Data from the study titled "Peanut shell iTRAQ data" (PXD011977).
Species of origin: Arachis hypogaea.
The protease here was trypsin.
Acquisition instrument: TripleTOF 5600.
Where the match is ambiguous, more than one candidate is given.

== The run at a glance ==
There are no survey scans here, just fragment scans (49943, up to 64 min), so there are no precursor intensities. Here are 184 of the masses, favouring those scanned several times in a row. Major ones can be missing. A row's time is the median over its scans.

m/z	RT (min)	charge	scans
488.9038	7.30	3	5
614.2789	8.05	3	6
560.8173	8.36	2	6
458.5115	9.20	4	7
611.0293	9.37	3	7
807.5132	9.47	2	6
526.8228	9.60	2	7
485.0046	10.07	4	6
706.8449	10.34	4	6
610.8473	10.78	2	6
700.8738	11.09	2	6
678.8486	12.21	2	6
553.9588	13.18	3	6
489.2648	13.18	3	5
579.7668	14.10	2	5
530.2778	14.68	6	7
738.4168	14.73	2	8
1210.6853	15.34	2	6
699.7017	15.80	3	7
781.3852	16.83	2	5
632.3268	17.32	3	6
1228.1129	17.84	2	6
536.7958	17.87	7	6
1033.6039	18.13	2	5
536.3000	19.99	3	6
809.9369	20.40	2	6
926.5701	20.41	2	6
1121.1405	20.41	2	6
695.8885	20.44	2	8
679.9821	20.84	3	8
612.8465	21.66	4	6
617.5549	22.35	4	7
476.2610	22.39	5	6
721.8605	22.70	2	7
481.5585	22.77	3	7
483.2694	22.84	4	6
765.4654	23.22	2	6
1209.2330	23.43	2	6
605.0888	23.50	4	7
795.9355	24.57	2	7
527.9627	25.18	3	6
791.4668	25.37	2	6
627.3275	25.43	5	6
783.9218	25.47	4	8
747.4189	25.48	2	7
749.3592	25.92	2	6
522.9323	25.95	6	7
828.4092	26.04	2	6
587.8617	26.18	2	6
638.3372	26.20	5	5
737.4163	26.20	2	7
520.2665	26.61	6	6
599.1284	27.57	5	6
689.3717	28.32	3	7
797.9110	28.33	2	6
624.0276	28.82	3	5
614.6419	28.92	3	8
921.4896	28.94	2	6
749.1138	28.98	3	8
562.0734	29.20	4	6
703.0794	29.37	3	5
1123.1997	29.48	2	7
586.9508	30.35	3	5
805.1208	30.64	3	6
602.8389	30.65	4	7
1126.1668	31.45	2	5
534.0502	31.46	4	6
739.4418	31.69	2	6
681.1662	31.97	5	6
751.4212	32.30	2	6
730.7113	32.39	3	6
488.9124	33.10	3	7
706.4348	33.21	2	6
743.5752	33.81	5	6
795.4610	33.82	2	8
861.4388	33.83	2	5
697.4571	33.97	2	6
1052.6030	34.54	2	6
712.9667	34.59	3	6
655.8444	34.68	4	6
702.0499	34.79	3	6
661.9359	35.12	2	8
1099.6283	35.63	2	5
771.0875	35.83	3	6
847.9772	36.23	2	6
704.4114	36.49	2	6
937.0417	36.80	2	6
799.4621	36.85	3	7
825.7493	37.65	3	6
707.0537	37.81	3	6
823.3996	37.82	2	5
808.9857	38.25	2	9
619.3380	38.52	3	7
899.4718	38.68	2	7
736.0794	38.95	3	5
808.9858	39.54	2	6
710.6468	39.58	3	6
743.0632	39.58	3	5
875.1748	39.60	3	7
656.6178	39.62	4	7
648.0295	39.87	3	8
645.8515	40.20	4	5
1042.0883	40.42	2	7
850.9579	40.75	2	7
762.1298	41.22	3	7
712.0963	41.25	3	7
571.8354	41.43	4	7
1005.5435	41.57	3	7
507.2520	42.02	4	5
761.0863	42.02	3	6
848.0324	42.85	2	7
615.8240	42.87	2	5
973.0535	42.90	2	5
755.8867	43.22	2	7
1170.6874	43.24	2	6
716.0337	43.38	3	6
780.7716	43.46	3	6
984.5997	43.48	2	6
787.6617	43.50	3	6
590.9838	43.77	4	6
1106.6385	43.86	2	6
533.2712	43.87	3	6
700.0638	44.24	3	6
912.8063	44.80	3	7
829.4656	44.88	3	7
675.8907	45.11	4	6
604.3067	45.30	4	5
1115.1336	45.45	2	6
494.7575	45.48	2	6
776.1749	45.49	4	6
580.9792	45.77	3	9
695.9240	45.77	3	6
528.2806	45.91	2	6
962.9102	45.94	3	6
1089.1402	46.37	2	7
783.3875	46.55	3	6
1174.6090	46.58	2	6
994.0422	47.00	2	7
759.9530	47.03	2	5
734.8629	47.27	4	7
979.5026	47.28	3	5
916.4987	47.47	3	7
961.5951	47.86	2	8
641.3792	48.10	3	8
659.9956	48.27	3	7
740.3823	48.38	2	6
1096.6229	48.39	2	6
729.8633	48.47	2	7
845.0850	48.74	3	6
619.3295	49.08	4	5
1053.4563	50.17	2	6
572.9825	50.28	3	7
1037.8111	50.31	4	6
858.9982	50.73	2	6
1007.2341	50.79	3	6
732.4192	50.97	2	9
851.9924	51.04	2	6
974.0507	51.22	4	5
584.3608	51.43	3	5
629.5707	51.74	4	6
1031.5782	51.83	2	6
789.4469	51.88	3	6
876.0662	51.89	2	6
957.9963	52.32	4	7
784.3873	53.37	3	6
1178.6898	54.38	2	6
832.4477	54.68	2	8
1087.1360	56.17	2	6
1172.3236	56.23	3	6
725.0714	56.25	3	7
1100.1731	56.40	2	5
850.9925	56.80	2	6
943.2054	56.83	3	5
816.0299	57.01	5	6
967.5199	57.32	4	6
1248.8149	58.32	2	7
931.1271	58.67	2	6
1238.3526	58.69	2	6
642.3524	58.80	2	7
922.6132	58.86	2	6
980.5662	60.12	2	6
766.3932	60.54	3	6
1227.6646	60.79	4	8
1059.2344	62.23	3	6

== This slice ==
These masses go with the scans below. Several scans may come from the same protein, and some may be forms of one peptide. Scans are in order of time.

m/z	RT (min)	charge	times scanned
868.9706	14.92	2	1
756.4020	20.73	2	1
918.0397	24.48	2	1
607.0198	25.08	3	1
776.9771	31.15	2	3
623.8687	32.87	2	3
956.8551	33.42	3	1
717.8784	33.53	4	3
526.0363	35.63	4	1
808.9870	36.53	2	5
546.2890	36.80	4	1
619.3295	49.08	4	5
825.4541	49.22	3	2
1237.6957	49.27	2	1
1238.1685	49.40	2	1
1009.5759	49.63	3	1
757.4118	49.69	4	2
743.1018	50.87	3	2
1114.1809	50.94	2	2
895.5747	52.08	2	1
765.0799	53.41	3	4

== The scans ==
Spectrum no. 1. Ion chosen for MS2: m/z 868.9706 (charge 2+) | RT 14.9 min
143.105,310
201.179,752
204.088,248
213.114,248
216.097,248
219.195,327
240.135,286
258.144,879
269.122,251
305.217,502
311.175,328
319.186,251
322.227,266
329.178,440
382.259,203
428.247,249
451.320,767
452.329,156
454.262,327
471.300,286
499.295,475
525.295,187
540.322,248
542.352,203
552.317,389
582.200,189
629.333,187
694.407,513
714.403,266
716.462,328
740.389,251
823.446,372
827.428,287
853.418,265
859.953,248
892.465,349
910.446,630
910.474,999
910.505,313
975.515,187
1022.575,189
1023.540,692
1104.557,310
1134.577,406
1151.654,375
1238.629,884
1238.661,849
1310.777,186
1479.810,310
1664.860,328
Best hit: SAVAGLSQISENEK(itraq8)
Estimated probability: 99%
From: UTP--glucose-1-phosphate uridylyltransferase (Ahy_A03g011249, A0A445DQ58)
Peak annotations: 451.320 is y1+ | 694.407 is y3+ | 823.446 is y4+ | 910.474 is y5+ | 1238.661 is y8+ | 1479.810 is y11+ | 740.389 is y11++ | 258.144 is b3+ | 329.178 is b4+ | 499.295 is b6+ | 892.465 is y5-H2O+ | 1134.577 is y7-NH3+ | 240.135 is b3-H2O+ | 311.175 is b4-H2O+ | 859.953 is prec-H2O++

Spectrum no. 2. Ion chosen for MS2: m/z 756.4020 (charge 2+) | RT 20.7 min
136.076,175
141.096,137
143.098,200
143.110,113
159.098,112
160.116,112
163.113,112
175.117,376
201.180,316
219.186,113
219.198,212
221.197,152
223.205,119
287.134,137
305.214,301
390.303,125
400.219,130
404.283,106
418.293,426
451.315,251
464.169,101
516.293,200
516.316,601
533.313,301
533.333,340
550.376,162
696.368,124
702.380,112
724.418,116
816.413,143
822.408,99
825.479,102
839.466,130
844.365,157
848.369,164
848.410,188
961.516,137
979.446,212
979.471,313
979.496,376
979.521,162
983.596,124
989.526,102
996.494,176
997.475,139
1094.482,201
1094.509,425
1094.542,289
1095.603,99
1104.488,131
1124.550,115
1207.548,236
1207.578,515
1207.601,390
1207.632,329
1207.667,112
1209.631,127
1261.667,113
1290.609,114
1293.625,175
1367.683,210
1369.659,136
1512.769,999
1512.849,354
Best hit: (itraq8)-IDYNADVLER
Estimated probability: 90%
From: AB hydrolase-1 domain-containing protein (Ahy_B01g056895, A0A445AZS7)
Peak annotations: 175.117 is y1+ | 516.316 is y4+ | 702.380 is y6+ | 816.413 is y7+ | 979.496 is y8+ | 1094.509 is y9+ | 418.293 is b1+ | 533.333 is b2+ | 996.494 is b6+ | 287.134 is y2-NH3+ | 400.219 is y3-NH3+ | 979.471 is b6-NH3+ | 390.303 is a1+ | 136.076 is Y immonium | 305.214 is cleaved tag

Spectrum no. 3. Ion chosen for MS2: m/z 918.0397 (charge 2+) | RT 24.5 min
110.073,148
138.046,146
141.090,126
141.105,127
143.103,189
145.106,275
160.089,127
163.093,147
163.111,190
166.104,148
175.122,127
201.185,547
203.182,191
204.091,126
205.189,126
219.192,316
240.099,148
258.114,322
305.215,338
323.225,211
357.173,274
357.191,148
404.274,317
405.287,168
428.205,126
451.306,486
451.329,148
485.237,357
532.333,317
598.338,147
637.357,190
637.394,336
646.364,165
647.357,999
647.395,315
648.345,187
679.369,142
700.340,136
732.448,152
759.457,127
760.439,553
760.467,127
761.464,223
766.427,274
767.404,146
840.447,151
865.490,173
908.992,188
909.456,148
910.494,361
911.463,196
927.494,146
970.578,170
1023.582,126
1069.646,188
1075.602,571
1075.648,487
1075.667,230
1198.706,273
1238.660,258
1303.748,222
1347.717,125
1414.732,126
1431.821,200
Best hit: (itraq8)-VQDIPIVEGEK(itraq8)
Estimated probability: 99%
From: 4-hydroxy-3-methylbut-2-enyl diphosphate reductase (Ahy_B03g068148, A0A445A8U5)
Peak annotations: 637.394 is y3+ | 766.427 is y4+ | 865.490 is y5+ | 1075.648 is y7+ | 1303.748 is y9+ | 1431.821 is y10+ | 404.274 is b1+ | 532.333 is b2+ | 647.357 is b3+ | 760.439 is b4+ | 970.578 is b6+ | 1069.646 is b7+ | 1198.706 is b8+ | 732.448 is a4+ | 357.173 is int QDI

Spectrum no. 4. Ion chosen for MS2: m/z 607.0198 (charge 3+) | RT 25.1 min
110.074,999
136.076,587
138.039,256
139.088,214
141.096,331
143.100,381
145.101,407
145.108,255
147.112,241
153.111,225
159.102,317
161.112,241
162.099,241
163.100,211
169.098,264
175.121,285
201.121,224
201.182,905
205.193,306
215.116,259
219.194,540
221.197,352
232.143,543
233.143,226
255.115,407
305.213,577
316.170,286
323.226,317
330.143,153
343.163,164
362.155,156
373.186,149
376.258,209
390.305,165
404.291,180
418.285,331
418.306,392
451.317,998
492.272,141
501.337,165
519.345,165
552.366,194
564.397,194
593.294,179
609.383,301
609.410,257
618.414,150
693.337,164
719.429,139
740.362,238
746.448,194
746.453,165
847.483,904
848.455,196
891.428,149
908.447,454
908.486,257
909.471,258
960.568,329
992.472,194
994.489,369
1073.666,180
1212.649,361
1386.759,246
Best hit: (itraq8)-ITVNDILHGTK(itraq8)
Estimated probability: 99%
From: Mitochondrial outer membrane protein porin (Ahy_A01g001510, A0A445ENH5)
Peak annotations: 451.317 is y1+ | 552.366 is y2+ | 609.383 is y3+ | 746.448 is y4+ | 519.345 is b2+ | 618.414 is b3+ | 847.483 is b5+ | 960.568 is b6+ | 501.337 is b2-H2O+ | 390.305 is a1+ | 343.163 is int NDI | 305.213 is cleaved tag

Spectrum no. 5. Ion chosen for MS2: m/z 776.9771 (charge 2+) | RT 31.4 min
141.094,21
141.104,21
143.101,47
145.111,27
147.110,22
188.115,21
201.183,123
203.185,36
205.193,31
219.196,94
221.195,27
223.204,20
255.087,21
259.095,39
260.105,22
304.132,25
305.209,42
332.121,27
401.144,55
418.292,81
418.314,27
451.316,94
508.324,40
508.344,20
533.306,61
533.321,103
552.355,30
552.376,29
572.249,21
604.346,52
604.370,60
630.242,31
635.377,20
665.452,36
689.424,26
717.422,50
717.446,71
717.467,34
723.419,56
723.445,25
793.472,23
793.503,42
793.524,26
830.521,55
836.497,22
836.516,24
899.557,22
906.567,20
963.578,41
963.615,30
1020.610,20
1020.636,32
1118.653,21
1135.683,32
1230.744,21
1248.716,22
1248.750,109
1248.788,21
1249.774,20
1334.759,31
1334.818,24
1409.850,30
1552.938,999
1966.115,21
Best hit: (itraq8)-LDALLSQGK(itraq8)
Estimated probability: 99%
From: UTP--glucose-1-phosphate uridylyltransferase (Ahy_A03g011249, A0A445DQ58)
Peak annotations: 451.316 is y1+ | 508.344 is y2+ | 723.419 is y4+ | 836.516 is y5+ | 1020.636 is y7+ | 1135.683 is y8+ | 418.292 is b1+ | 533.321 is b2+ | 604.370 is b3+ | 717.446 is b4+ | 830.521 is b5+ | 1118.653 is y8-NH3+ | 899.557 is b6-H2O+

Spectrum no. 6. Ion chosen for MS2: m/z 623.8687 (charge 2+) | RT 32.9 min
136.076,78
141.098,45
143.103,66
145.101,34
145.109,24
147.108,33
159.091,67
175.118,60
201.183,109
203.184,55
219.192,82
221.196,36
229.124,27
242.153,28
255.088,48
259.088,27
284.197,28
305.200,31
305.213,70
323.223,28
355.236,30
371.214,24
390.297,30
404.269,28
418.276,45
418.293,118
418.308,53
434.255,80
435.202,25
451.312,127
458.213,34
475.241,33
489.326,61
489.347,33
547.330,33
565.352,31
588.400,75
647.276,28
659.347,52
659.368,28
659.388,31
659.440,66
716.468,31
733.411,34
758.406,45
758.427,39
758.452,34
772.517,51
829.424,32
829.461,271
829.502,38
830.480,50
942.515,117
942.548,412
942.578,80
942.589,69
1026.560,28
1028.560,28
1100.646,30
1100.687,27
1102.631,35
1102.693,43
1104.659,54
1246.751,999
Best hit: (itraq8)-LAVALWNR
Estimated probability: 99%
From: Alpha-galactosidase (Ahy_B10g104153, A0A444X4U2)
Peak annotations: 175.118 is y1+ | 475.241 is y3+ | 659.368 is y5+ | 758.427 is y6+ | 829.461 is y7+ | 418.293 is b1+ | 489.326 is b2+ | 588.400 is b3+ | 659.440 is b4+ | 772.517 is b5+ | 458.213 is y3-NH3+ | 390.297 is a1+ | 1246.751 is prec+ | 284.197 is int VAL | 159.091 is W immonium | 305.213 is cleaved tag

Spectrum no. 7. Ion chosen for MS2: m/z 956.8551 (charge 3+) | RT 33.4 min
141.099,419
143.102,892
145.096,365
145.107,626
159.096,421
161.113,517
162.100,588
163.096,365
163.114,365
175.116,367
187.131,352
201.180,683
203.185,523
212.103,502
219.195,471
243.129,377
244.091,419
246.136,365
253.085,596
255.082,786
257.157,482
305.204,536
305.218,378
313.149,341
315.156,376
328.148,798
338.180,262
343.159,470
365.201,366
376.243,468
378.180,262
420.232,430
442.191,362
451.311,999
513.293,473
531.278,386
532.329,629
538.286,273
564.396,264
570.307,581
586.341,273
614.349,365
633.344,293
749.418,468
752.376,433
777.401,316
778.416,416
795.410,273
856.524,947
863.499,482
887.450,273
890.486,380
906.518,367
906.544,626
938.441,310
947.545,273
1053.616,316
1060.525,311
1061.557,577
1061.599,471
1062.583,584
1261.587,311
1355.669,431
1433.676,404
Best hit: (itraq8)-AHTYLGNPTNEAEIFPNMLK(itraq8)
Estimated probability: 90%
From: Acetolactate synthase (Ahy_A08g041222, A0A445C208)
Peak annotations: 451.311 is y1+ | 564.396 is y2+ | 906.544 is y5+ | 1053.616 is y6+ | 376.243 is b1+ | 513.293 is b2+ | 257.157 is b2++ | 614.349 is b3+ | 777.401 is b4+ | 890.486 is b5+ | 1061.557 is b7+ | 531.278 is b7++ | 1355.669 is b10-H2O+ | 749.418 is a4+

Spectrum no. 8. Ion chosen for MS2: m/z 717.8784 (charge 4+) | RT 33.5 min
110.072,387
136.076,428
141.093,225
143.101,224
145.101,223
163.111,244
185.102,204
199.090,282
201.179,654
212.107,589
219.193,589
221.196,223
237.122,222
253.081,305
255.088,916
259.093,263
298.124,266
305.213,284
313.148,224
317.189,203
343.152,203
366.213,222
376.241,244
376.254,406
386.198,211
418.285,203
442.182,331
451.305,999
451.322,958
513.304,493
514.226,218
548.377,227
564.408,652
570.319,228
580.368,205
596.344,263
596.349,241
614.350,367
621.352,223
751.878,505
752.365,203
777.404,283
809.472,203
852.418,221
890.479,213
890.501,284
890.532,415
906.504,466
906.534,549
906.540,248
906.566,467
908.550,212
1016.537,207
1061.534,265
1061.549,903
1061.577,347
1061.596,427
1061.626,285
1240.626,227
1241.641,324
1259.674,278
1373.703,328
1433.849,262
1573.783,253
Same neutral mass as scan 7, in a different charge state and at about the same time. Shared peaks include that scan's b2+, b3+, b4+, b5+, b7+, y1+, y2+ and y5+.
Best hit: (itraq8)-AHTYLGNPTNEAEIFPNMLK(itraq8)
Estimated probability: 99%
From: Acetolactate synthase (Ahy_A08g041222, A0A445C208)
Peak annotations: 451.322 is y1+ | 564.408 is y2+ | 809.472 is y4+ | 906.540 is y5+ | 376.254 is b1+ | 513.304 is b2+ | 614.350 is b3+ | 777.404 is b4+ | 890.501 is b5+ | 1061.577 is b7+ | 1259.674 is b9+ | 1373.703 is b10+ | 751.878 is b11++ | 1573.783 is b12+ | 596.344 is b3-H2O+ | 1241.641 is b9-H2O+ | 313.148 is int NPT | 110.072 is H immonium | 136.076 is Y immonium | 305.213 is cleaved tag

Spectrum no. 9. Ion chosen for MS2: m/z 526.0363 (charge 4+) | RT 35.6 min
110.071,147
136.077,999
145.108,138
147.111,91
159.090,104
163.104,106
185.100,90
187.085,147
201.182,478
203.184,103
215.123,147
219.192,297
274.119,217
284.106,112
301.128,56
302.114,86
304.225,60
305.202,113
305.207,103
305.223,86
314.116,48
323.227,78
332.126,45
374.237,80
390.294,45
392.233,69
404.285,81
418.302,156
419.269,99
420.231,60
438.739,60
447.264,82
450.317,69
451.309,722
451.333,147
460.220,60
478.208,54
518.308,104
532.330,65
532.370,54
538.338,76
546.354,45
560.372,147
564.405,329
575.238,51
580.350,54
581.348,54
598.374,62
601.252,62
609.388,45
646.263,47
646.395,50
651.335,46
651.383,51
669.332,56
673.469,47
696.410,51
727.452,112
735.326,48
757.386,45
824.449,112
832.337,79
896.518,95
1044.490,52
Best hit: (itraq8)-IMDEGAAASALASSAK(itraq8)
Estimated probability: 40%
Also possible: (itraq8)-NRNSAETQLSSSAK(itraq8), 5%
Peak annotations (top candidate): 609.388 is y3+ | 305.202 is y3++ | 696.410 is y4+ | 418.302 is b1+ | 390.294 is a1+

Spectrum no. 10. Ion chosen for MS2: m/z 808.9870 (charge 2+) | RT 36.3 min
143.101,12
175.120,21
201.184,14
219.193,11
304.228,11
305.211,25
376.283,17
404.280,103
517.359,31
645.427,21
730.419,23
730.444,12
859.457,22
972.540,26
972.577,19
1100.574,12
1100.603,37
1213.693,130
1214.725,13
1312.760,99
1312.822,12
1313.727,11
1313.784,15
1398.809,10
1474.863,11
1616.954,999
Best hit: (itraq8)-VLQLETAAGAAIR
Estimated probability: 99%
From: UTP--glucose-1-phosphate uridylyltransferase (Ahy_A03g011249, A0A445DQ58)
Peak annotations: 175.120 is y1+ | 730.419 is y8+ | 859.457 is y9+ | 972.540 is y10+ | 1100.603 is y11+ | 1213.693 is y12+ | 404.280 is b1+ | 517.359 is b2+ | 645.427 is b3+ | 1312.760 is b11-NH3+ | 376.283 is a1+ | 1616.954 is prec+ | 305.211 is cleaved tag

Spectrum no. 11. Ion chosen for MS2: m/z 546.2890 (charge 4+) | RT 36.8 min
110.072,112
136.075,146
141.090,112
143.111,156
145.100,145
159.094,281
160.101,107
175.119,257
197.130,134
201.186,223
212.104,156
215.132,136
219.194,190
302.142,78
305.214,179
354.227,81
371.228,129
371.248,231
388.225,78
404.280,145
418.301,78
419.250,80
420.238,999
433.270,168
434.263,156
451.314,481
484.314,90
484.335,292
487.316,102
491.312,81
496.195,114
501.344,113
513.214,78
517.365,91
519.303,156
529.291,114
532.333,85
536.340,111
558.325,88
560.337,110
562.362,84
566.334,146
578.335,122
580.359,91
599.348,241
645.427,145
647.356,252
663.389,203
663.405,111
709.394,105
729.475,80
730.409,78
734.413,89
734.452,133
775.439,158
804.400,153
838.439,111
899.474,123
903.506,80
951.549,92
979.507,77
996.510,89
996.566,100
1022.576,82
Best hit: (itraq8)-DVQQQLAVPNWDLPVR
Estimated probability: 99%
From: Acetolactate synthase (Ahy_A08g041222, A0A445C208)
Peak annotations: 175.119 is y1+ | 599.348 is y5+ | 899.474 is y7+ | 996.510 is y8+ | 420.238 is b1+ | 519.303 is b2+ | 647.356 is b3+ | 775.439 is b4+ | 979.507 is y8-NH3+ | 491.312 is a2+ | 159.094 is W immonium | 305.214 is cleaved tag

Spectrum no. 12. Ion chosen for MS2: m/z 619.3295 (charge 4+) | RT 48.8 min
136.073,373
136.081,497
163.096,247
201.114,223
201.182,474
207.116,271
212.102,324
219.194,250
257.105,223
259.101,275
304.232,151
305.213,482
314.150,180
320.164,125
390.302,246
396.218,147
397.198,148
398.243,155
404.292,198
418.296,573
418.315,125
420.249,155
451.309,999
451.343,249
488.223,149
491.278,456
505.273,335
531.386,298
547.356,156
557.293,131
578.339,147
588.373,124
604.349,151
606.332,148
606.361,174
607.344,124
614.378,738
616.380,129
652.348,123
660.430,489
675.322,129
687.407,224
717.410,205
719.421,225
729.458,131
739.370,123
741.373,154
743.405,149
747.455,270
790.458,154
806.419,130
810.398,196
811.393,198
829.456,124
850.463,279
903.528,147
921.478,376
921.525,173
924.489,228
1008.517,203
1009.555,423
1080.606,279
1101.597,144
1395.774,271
Best hit: (itraq8)-ILESFDAPPVPNFEYK(itraq8)
Estimated probability: 99%
From: Mitochondrial import inner membrane translocase subunit TIM17-2-like (Ahy_A08g040877, A0A445C0V5)
Peak annotations: 614.378 is y2+ | 1101.597 is y6+ | 418.296 is b1+ | 531.386 is b2+ | 660.430 is b3+ | 747.455 is b4+ | 1009.555 is b6+ | 1080.606 is b7+ | 729.458 is b4-H2O+ | 390.302 is a1+ | 652.348 is int PPVPNF | 136.073 is Y immonium | 305.213 is cleaved tag

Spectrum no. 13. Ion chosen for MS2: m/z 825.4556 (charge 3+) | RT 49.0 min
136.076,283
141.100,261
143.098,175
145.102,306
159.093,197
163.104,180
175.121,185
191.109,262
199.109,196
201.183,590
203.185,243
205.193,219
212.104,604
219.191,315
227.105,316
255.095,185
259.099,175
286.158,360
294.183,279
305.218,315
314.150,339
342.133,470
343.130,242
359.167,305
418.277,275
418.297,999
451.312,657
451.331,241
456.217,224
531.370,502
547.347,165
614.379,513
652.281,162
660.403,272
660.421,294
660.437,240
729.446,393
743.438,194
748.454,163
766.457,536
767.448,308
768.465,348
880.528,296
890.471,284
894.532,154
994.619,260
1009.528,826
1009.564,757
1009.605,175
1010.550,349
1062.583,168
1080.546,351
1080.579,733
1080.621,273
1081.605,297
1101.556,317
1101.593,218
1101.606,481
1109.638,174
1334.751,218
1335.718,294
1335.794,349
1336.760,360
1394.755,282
Same neutral mass as scan 12, in a different charge state and at about the same time. Shared peaks include that scan's b1+, b3+, b6+, y2+ and y6+.
Best hit: (itraq8)-ILESFDAPPVPNFEYK(itraq8)
Estimated probability: 99%
From: Mitochondrial import inner membrane translocase subunit TIM17-2-like (Ahy_A08g040877, A0A445C0V5)
Peak annotations: 451.312 is y1+ | 614.379 is y2+ | 743.438 is y3+ | 1101.593 is y6+ | 1394.755 is y9+ | 418.297 is b1+ | 531.370 is b2+ | 660.421 is b3+ | 894.532 is b5+ | 1009.564 is b6+ | 1080.579 is b7+ | 729.446 is b4-H2O+ | 1062.583 is b7-H2O+ | 136.076 is Y immonium

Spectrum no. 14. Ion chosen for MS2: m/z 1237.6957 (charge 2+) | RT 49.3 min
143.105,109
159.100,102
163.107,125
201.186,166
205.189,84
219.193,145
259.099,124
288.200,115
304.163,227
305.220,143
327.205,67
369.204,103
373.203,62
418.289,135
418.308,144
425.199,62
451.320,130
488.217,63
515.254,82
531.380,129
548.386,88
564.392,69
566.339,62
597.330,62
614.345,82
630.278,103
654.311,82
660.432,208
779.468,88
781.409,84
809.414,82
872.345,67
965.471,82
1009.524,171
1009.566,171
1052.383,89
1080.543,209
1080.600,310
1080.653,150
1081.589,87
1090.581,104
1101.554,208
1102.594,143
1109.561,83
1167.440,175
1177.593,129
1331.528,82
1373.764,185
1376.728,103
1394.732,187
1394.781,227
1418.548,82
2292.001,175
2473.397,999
Same neutral mass as scan 13, at another charge and at about the same time. Recurring here: that scan's b1+, b2+, b3+, b6+, b7+, y1+ and y9+.
Best hit: (itraq8)-ILESFDAPPVPNFEYK(itraq8)
Estimated probability: 90%
From: Mitochondrial import inner membrane translocase subunit TIM17-2-like (Ahy_A08g040877, A0A445C0V5)
Peak annotations: 451.320 is y1+ | 1394.781 is y9+ | 418.289 is b1+ | 531.380 is b2+ | 660.432 is b3+ | 1009.566 is b6+ | 1080.600 is b7+ | 1373.764 is b10+ | 1376.728 is y9-H2O+ | 488.217 is int PNFE

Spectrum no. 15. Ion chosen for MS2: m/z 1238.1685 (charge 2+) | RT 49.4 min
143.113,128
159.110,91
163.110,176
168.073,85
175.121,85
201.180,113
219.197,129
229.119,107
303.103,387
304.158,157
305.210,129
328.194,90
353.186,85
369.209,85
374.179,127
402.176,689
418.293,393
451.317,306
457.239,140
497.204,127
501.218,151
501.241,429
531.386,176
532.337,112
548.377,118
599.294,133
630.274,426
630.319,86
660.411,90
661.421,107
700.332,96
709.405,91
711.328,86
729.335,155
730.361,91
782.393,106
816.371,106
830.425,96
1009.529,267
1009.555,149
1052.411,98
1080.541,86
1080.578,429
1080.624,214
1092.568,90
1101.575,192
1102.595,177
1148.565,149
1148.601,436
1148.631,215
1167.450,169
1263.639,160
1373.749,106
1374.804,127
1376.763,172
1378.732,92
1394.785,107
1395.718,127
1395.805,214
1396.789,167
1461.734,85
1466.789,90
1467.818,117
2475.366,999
Best hit: (itraq8)-ILESFDAPPVPNFEYK(itraq8) at M+1
Estimated probability: 55%
Also possible: (itraq8)-ILESFDAPPVPN(deam)FEYK(itraq8), 15%
From: Mitochondrial import inner membrane translocase subunit TIM17-2-like (Ahy_A08g040877, A0A445C0V5), if the peptide is right
Peak annotations (top candidate): 451.317 is y1+ | 1101.575 is y6+ | 1394.785 is y9+ | 418.293 is b1+ | 531.386 is b2+ | 660.411 is b3+ | 1009.555 is b6+ | 1080.578 is b7+ | 1373.749 is b10+ | 1376.763 is y9-H2O+ | 782.393 is y11-NH3++ | 305.210 is cleaved tag

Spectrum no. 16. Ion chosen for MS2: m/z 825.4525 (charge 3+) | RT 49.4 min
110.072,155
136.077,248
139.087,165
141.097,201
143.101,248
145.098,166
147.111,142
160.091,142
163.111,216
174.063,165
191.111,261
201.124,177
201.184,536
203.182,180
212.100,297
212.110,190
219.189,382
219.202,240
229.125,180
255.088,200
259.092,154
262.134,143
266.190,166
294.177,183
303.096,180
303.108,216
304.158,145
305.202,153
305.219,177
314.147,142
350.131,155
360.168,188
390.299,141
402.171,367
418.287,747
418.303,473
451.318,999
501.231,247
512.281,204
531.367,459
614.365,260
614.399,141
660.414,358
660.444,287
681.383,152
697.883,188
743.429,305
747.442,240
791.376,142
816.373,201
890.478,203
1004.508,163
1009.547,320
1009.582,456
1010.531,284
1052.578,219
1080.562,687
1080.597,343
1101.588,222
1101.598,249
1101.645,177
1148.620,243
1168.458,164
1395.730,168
Same precursor as scan 13 and at about the same time. Shared peaks include that scan's b1+, b3+, b6+, b7+, y1+, y3+ and y6+.
Best hit: (itraq8)-ILESFDAPPVPNFEYK(itraq8)
Estimated probability: 99%
From: Mitochondrial import inner membrane translocase subunit TIM17-2-like (Ahy_A08g040877, A0A445C0V5)
Peak annotations: 451.318 is y1+ | 743.429 is y3+ | 890.478 is y4+ | 1101.588 is y6+ | 697.883 is y9++ | 418.303 is b1+ | 660.414 is b3+ | 747.442 is b4+ | 1009.547 is b6+ | 1080.597 is b7+ | 390.299 is a1+ | 350.131 is int SFD | 136.077 is Y immonium

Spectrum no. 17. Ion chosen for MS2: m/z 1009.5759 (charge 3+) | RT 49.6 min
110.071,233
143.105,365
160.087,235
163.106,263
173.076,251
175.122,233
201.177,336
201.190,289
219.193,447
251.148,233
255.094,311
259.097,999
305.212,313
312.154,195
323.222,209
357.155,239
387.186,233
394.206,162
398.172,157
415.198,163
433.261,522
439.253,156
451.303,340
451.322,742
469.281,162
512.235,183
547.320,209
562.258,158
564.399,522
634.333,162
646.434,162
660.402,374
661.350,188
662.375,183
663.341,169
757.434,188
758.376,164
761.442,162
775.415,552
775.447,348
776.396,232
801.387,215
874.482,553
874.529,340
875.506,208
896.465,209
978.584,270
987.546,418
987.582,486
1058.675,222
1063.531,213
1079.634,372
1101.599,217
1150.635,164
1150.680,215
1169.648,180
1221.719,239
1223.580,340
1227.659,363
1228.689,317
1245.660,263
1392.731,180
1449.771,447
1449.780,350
Best hit: (itraq8)-QNIDVLNSGFGVVASAATGDEILK(itraq8)
Estimated probability: 99%
From: Armadillo repeat-containing protein (Ahy_B10g106459, A0A444XAY4)
Peak annotations: 451.322 is y1+ | 564.399 is y2+ | 978.584 is y6+ | 1079.634 is y7+ | 1150.680 is y8+ | 1221.719 is y9+ | 547.320 is b2+ | 660.402 is b3+ | 775.415 is b4+ | 874.482 is b5+ | 987.582 is b6+ | 1101.599 is b7+ | 1245.660 is b9+ | 1392.731 is b10+ | 1449.771 is b11+ | 1227.659 is b9-H2O+ | 305.212 is cleaved tag

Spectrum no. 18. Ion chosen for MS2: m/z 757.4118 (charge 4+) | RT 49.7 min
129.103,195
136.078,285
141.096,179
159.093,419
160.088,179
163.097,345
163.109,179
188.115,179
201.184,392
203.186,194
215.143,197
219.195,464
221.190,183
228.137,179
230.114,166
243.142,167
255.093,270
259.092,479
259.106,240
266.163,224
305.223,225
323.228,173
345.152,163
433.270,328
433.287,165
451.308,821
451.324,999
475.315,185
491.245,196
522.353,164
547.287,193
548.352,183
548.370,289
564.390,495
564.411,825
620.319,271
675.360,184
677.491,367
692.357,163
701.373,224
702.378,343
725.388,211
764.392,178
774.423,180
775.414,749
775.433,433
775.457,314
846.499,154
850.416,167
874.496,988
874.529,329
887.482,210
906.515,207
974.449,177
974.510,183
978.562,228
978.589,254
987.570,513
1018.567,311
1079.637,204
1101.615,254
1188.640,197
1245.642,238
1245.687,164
Same neutral mass as scan 17, at another charge and at about the same time. The peaks in common include that scan's b5+, b6+, b7+, b9+, y1+, y2+, y6+ and y7+.
Best hit: (itraq8)-QNIDVLNSGFGVVASAATGDEILK(itraq8)
Estimated probability: 99%
From: Armadillo repeat-containing protein (Ahy_B10g106459, A0A444XAY4)
Peak annotations: 451.324 is y1+ | 564.411 is y2+ | 677.491 is y3+ | 978.589 is y6+ | 1079.637 is y7+ | 433.270 is b1+ | 775.433 is b4+ | 874.496 is b5+ | 987.570 is b6+ | 1101.615 is b7+ | 1188.640 is b8+ | 1245.687 is b9+ | 230.114 is int ASA | 259.106 is int NSG

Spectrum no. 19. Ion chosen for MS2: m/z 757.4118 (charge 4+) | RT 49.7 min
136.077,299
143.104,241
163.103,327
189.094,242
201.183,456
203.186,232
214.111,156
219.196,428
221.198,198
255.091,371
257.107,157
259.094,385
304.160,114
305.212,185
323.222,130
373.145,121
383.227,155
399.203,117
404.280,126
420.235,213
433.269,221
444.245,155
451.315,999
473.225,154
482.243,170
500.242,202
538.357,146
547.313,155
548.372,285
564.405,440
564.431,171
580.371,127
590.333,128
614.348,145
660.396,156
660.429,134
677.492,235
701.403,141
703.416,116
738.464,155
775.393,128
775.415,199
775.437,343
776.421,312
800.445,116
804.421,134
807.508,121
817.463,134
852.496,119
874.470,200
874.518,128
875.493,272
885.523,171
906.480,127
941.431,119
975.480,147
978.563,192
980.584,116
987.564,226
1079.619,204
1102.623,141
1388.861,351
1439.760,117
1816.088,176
The same precursor as scan 18 and at about the same time. Recurring here: that scan's b1+, b4+, b6+, y1+, y2+, y3+ and y7+.
Best hit: (itraq8)-QNIDVLNSGFGVVASAATGDEILK(itraq8)
Estimated probability: 90%
From: Armadillo repeat-containing protein (Ahy_B10g106459, A0A444XAY4)
Peak annotations: 451.315 is y1+ | 564.405 is y2+ | 677.492 is y3+ | 978.563 is y6+ | 1079.619 is y7+ | 433.269 is b1+ | 547.313 is b2+ | 660.396 is b3+ | 775.415 is b4+ | 987.564 is b6+ | 305.212 is cleaved tag

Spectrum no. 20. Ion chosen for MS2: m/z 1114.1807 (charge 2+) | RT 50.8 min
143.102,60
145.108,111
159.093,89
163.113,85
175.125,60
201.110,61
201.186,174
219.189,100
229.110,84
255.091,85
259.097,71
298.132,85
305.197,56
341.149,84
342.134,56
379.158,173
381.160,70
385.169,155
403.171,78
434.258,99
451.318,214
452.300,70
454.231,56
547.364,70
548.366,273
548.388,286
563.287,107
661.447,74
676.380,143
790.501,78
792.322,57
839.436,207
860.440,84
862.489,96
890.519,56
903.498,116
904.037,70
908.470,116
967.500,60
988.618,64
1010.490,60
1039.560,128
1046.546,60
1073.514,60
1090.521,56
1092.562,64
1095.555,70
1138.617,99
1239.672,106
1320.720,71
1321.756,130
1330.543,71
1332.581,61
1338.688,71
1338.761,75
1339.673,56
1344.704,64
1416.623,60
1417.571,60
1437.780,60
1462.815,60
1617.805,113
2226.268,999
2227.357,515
Best hit: (itraq8)-EELYSLVTVVEIPK(itraq8)
Estimated probability: 99%
From: 60S ribosomal protein L31 (Ahy_A05g023340, A0A444YZH0)
Peak annotations: 451.318 is y1+ | 548.366 is y2+ | 661.447 is y3+ | 790.501 is y4+ | 988.618 is y6+ | 434.258 is b1+ | 563.287 is b2+ | 676.380 is b3+ | 839.436 is b4+ | 1039.560 is b6+ | 1138.617 is b7+ | 1239.672 is b8+ | 1338.761 is b9+ | 908.470 is b5-H2O+ | 1320.720 is b9-H2O+

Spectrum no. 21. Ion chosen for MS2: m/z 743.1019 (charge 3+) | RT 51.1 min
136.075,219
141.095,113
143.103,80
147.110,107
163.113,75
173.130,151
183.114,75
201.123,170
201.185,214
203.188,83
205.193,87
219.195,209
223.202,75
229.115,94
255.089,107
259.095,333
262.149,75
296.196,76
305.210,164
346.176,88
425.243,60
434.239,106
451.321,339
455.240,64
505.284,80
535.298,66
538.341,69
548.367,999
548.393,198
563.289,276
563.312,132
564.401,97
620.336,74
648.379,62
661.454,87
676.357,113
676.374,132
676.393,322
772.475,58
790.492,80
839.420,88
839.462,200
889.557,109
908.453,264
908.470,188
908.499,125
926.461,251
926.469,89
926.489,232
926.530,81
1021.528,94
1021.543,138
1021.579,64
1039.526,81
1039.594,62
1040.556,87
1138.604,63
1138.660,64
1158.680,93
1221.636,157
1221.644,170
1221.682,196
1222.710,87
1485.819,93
The same neutral mass as scan 20, at another charge and at about the same time. The peaks in common include scan 20's b2+, b3+, b7+, y1+, y2+, y3+ and y4+.
Best hit: (itraq8)-EELYSLVTVVEIPK(itraq8)
Estimated probability: 99%
From: 60S ribosomal protein L31 (Ahy_A05g023340, A0A444YZH0)
Peak annotations: 451.321 is y1+ | 548.367 is y2+ | 661.454 is y3+ | 790.492 is y4+ | 889.557 is y5+ | 563.289 is b2+ | 676.374 is b3+ | 926.469 is b5+ | 1138.604 is b7+ | 772.475 is y4-H2O+ | 908.470 is b5-H2O+ | 1021.543 is b6-H2O+ | 1221.682 is b8-H2O+ | 535.298 is a2+ | 648.379 is a3+ | 136.075 is Y immonium | 305.210 is cleaved tag

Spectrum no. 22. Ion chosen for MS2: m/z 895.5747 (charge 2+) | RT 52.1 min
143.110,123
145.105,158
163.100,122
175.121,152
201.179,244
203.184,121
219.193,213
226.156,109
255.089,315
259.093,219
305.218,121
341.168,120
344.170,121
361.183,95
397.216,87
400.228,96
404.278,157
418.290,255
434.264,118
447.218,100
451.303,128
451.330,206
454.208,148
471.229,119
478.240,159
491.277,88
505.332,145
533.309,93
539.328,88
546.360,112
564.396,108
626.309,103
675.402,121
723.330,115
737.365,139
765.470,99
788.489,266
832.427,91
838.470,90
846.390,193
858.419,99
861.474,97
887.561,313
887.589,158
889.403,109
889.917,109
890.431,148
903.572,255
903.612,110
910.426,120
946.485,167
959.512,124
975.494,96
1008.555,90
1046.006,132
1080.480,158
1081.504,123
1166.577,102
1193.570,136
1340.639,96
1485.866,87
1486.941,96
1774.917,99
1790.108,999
Best hit: (itraq8)-LQELVPELLK(itraq8)
Estimated probability: 45%
Also possible: (itraq8)-IQELVPELLK(itraq8), 45%
From: SEC7 domain-containing protein (Ahy_B03g063060, A0A444ZWA1)
Peak annotations (top candidate): 451.330 is y1+ | 564.396 is y2+ | 903.572 is y5+ | 418.290 is b1+ | 546.360 is b2+ | 675.402 is b3+ | 788.489 is b4+ | 887.561 is b5+

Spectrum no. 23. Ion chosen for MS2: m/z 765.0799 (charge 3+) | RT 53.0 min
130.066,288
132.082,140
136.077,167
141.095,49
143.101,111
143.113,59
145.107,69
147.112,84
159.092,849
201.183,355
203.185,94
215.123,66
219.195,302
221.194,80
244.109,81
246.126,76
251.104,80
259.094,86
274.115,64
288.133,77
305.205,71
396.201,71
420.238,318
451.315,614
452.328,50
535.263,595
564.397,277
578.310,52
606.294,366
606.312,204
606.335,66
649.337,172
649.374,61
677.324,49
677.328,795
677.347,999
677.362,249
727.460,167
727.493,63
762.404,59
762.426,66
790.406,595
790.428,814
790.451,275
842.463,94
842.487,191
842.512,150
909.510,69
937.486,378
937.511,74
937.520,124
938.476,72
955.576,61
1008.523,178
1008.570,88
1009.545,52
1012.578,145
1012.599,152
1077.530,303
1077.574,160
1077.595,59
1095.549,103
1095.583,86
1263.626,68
Best hit: (itraq8)-DDAALFASWGIDYLK(itraq8)
Estimated probability: 99%
From: Alpha-galactosidase (Ahy_B10g104153, A0A444X4U2)
Peak annotations: 451.315 is y1+ | 564.397 is y2+ | 727.460 is y3+ | 842.487 is y4+ | 955.576 is y5+ | 1012.599 is y6+ | 937.511 is y14++ | 420.238 is b1+ | 535.263 is b2+ | 606.294 is b3+ | 677.347 is b4+ | 790.428 is b5+ | 937.486 is b6+ | 1008.523 is b7+ | 1095.549 is b8+ | 1077.530 is b8-H2O+ | 1263.626 is b9-H2O+ | 578.310 is a3+ | 649.337 is a4+ | 762.426 is a5+ | 274.115 is int SW | 136.077 is Y immonium | 159.092 is W immonium

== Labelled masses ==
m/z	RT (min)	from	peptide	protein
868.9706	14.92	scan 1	SAVAGLSQISENEK(itraq8)	UTP--glucose-1-phosphate uridylyltransferase (A0A445DQ58)
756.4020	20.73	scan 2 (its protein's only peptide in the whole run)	(itraq8)-IDYNADVLER	AB hydrolase-1 domain-containing protein (A0A445AZS7) (rests on one peptide)
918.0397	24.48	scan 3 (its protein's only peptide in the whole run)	(itraq8)-VQDIPIVEGEK(itraq8)	4-hydroxy-3-methylbut-2-enyl diphosphate reductase (A0A445A8U5) (rests on one peptide)
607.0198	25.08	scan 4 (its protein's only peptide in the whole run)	(itraq8)-ITVNDILHGTK(itraq8)	Mitochondrial outer membrane protein porin (A0A445ENH5) (rests on one peptide)
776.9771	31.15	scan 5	(itraq8)-LDALLSQGK(itraq8)	UTP--glucose-1-phosphate uridylyltransferase (A0A445DQ58)
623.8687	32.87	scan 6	(itraq8)-LAVALWNR	Alpha-galactosidase (A0A444X4U2)
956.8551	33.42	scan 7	(itraq8)-AHTYLGNPTNEAEIFPNMLK(itraq8)	Acetolactate synthase (A0A445C208)
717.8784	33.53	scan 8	(itraq8)-AHTYLGNPTNEAEIFPNMLK(itraq8)	Acetolactate synthase (A0A445C208)
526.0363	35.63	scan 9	(itraq8)-IMDEGAAASALASSAK(itraq8) (only a guess)	-
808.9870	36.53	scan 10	(itraq8)-VLQLETAAGAAIR	UTP--glucose-1-phosphate uridylyltransferase (A0A445DQ58)
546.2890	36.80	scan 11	(itraq8)-DVQQQLAVPNWDLPVR	Acetolactate synthase (A0A445C208)
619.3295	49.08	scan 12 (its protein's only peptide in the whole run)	(itraq8)-ILESFDAPPVPNFEYK(itraq8)	Mitochondrial import inner membrane translocase subunit TIM17-2-like (A0A445C0V5) (rests on one peptide)
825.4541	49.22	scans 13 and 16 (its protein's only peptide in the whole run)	(itraq8)-ILESFDAPPVPNFEYK(itraq8)	Mitochondrial import inner membrane translocase subunit TIM17-2-like (A0A445C0V5) (rests on one peptide)
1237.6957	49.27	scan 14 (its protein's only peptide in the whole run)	(itraq8)-ILESFDAPPVPNFEYK(itraq8)	Mitochondrial import inner membrane translocase subunit TIM17-2-like (A0A445C0V5) (rests on one peptide)
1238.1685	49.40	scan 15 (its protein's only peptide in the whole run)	(itraq8)-ILESFDAPPVPNFEYK(itraq8) at M+1 (uncertain)	Mitochondrial import inner membrane translocase subunit TIM17-2-like (A0A445C0V5), if the peptide is right (rests on one peptide)
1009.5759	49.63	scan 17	(itraq8)-QNIDVLNSGFGVVASAATGDEILK(itraq8)	Armadillo repeat-containing protein (A0A444XAY4)
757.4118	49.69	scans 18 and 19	(itraq8)-QNIDVLNSGFGVVASAATGDEILK(itraq8)	Armadillo repeat-containing protein (A0A444XAY4)
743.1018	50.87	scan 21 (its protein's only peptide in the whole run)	(itraq8)-EELYSLVTVVEIPK(itraq8)	60S ribosomal protein L31 (A0A444YZH0) (rests on one peptide)
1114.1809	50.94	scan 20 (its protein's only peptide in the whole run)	(itraq8)-EELYSLVTVVEIPK(itraq8)	60S ribosomal protein L31 (A0A444YZH0) (rests on one peptide)
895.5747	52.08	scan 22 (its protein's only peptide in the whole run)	(itraq8)-LQELVPELLK(itraq8) (I or L uncertain)	SEC7 domain-containing protein (A0A444ZWA1) (rests on one peptide)
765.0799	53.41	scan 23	(itraq8)-DDAALFASWGIDYLK(itraq8)	Alpha-galactosidase (A0A444X4U2)

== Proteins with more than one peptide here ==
- Scans 1, 5 and 10: 3 peptides of UTP--glucose-1-phosphate uridylyltransferase (Ahy_A03g011249, A0A445DQ58). These scans cover residues 19-32, 211-219 and 335-347 of its 475 residues.
- Scans 6 and 23: 2 peptides of Alpha-galactosidase (Ahy_B10g104153, A0A444X4U2). These scans cover residues 176-190 and 364-371 of its 437 residues.
- Scans 7, 8 and 11: 2 peptides of Acetolactate synthase (Ahy_A08g041222, A0A445C208). These scans cover residues 252-267 and 580-599 of its 666 residues.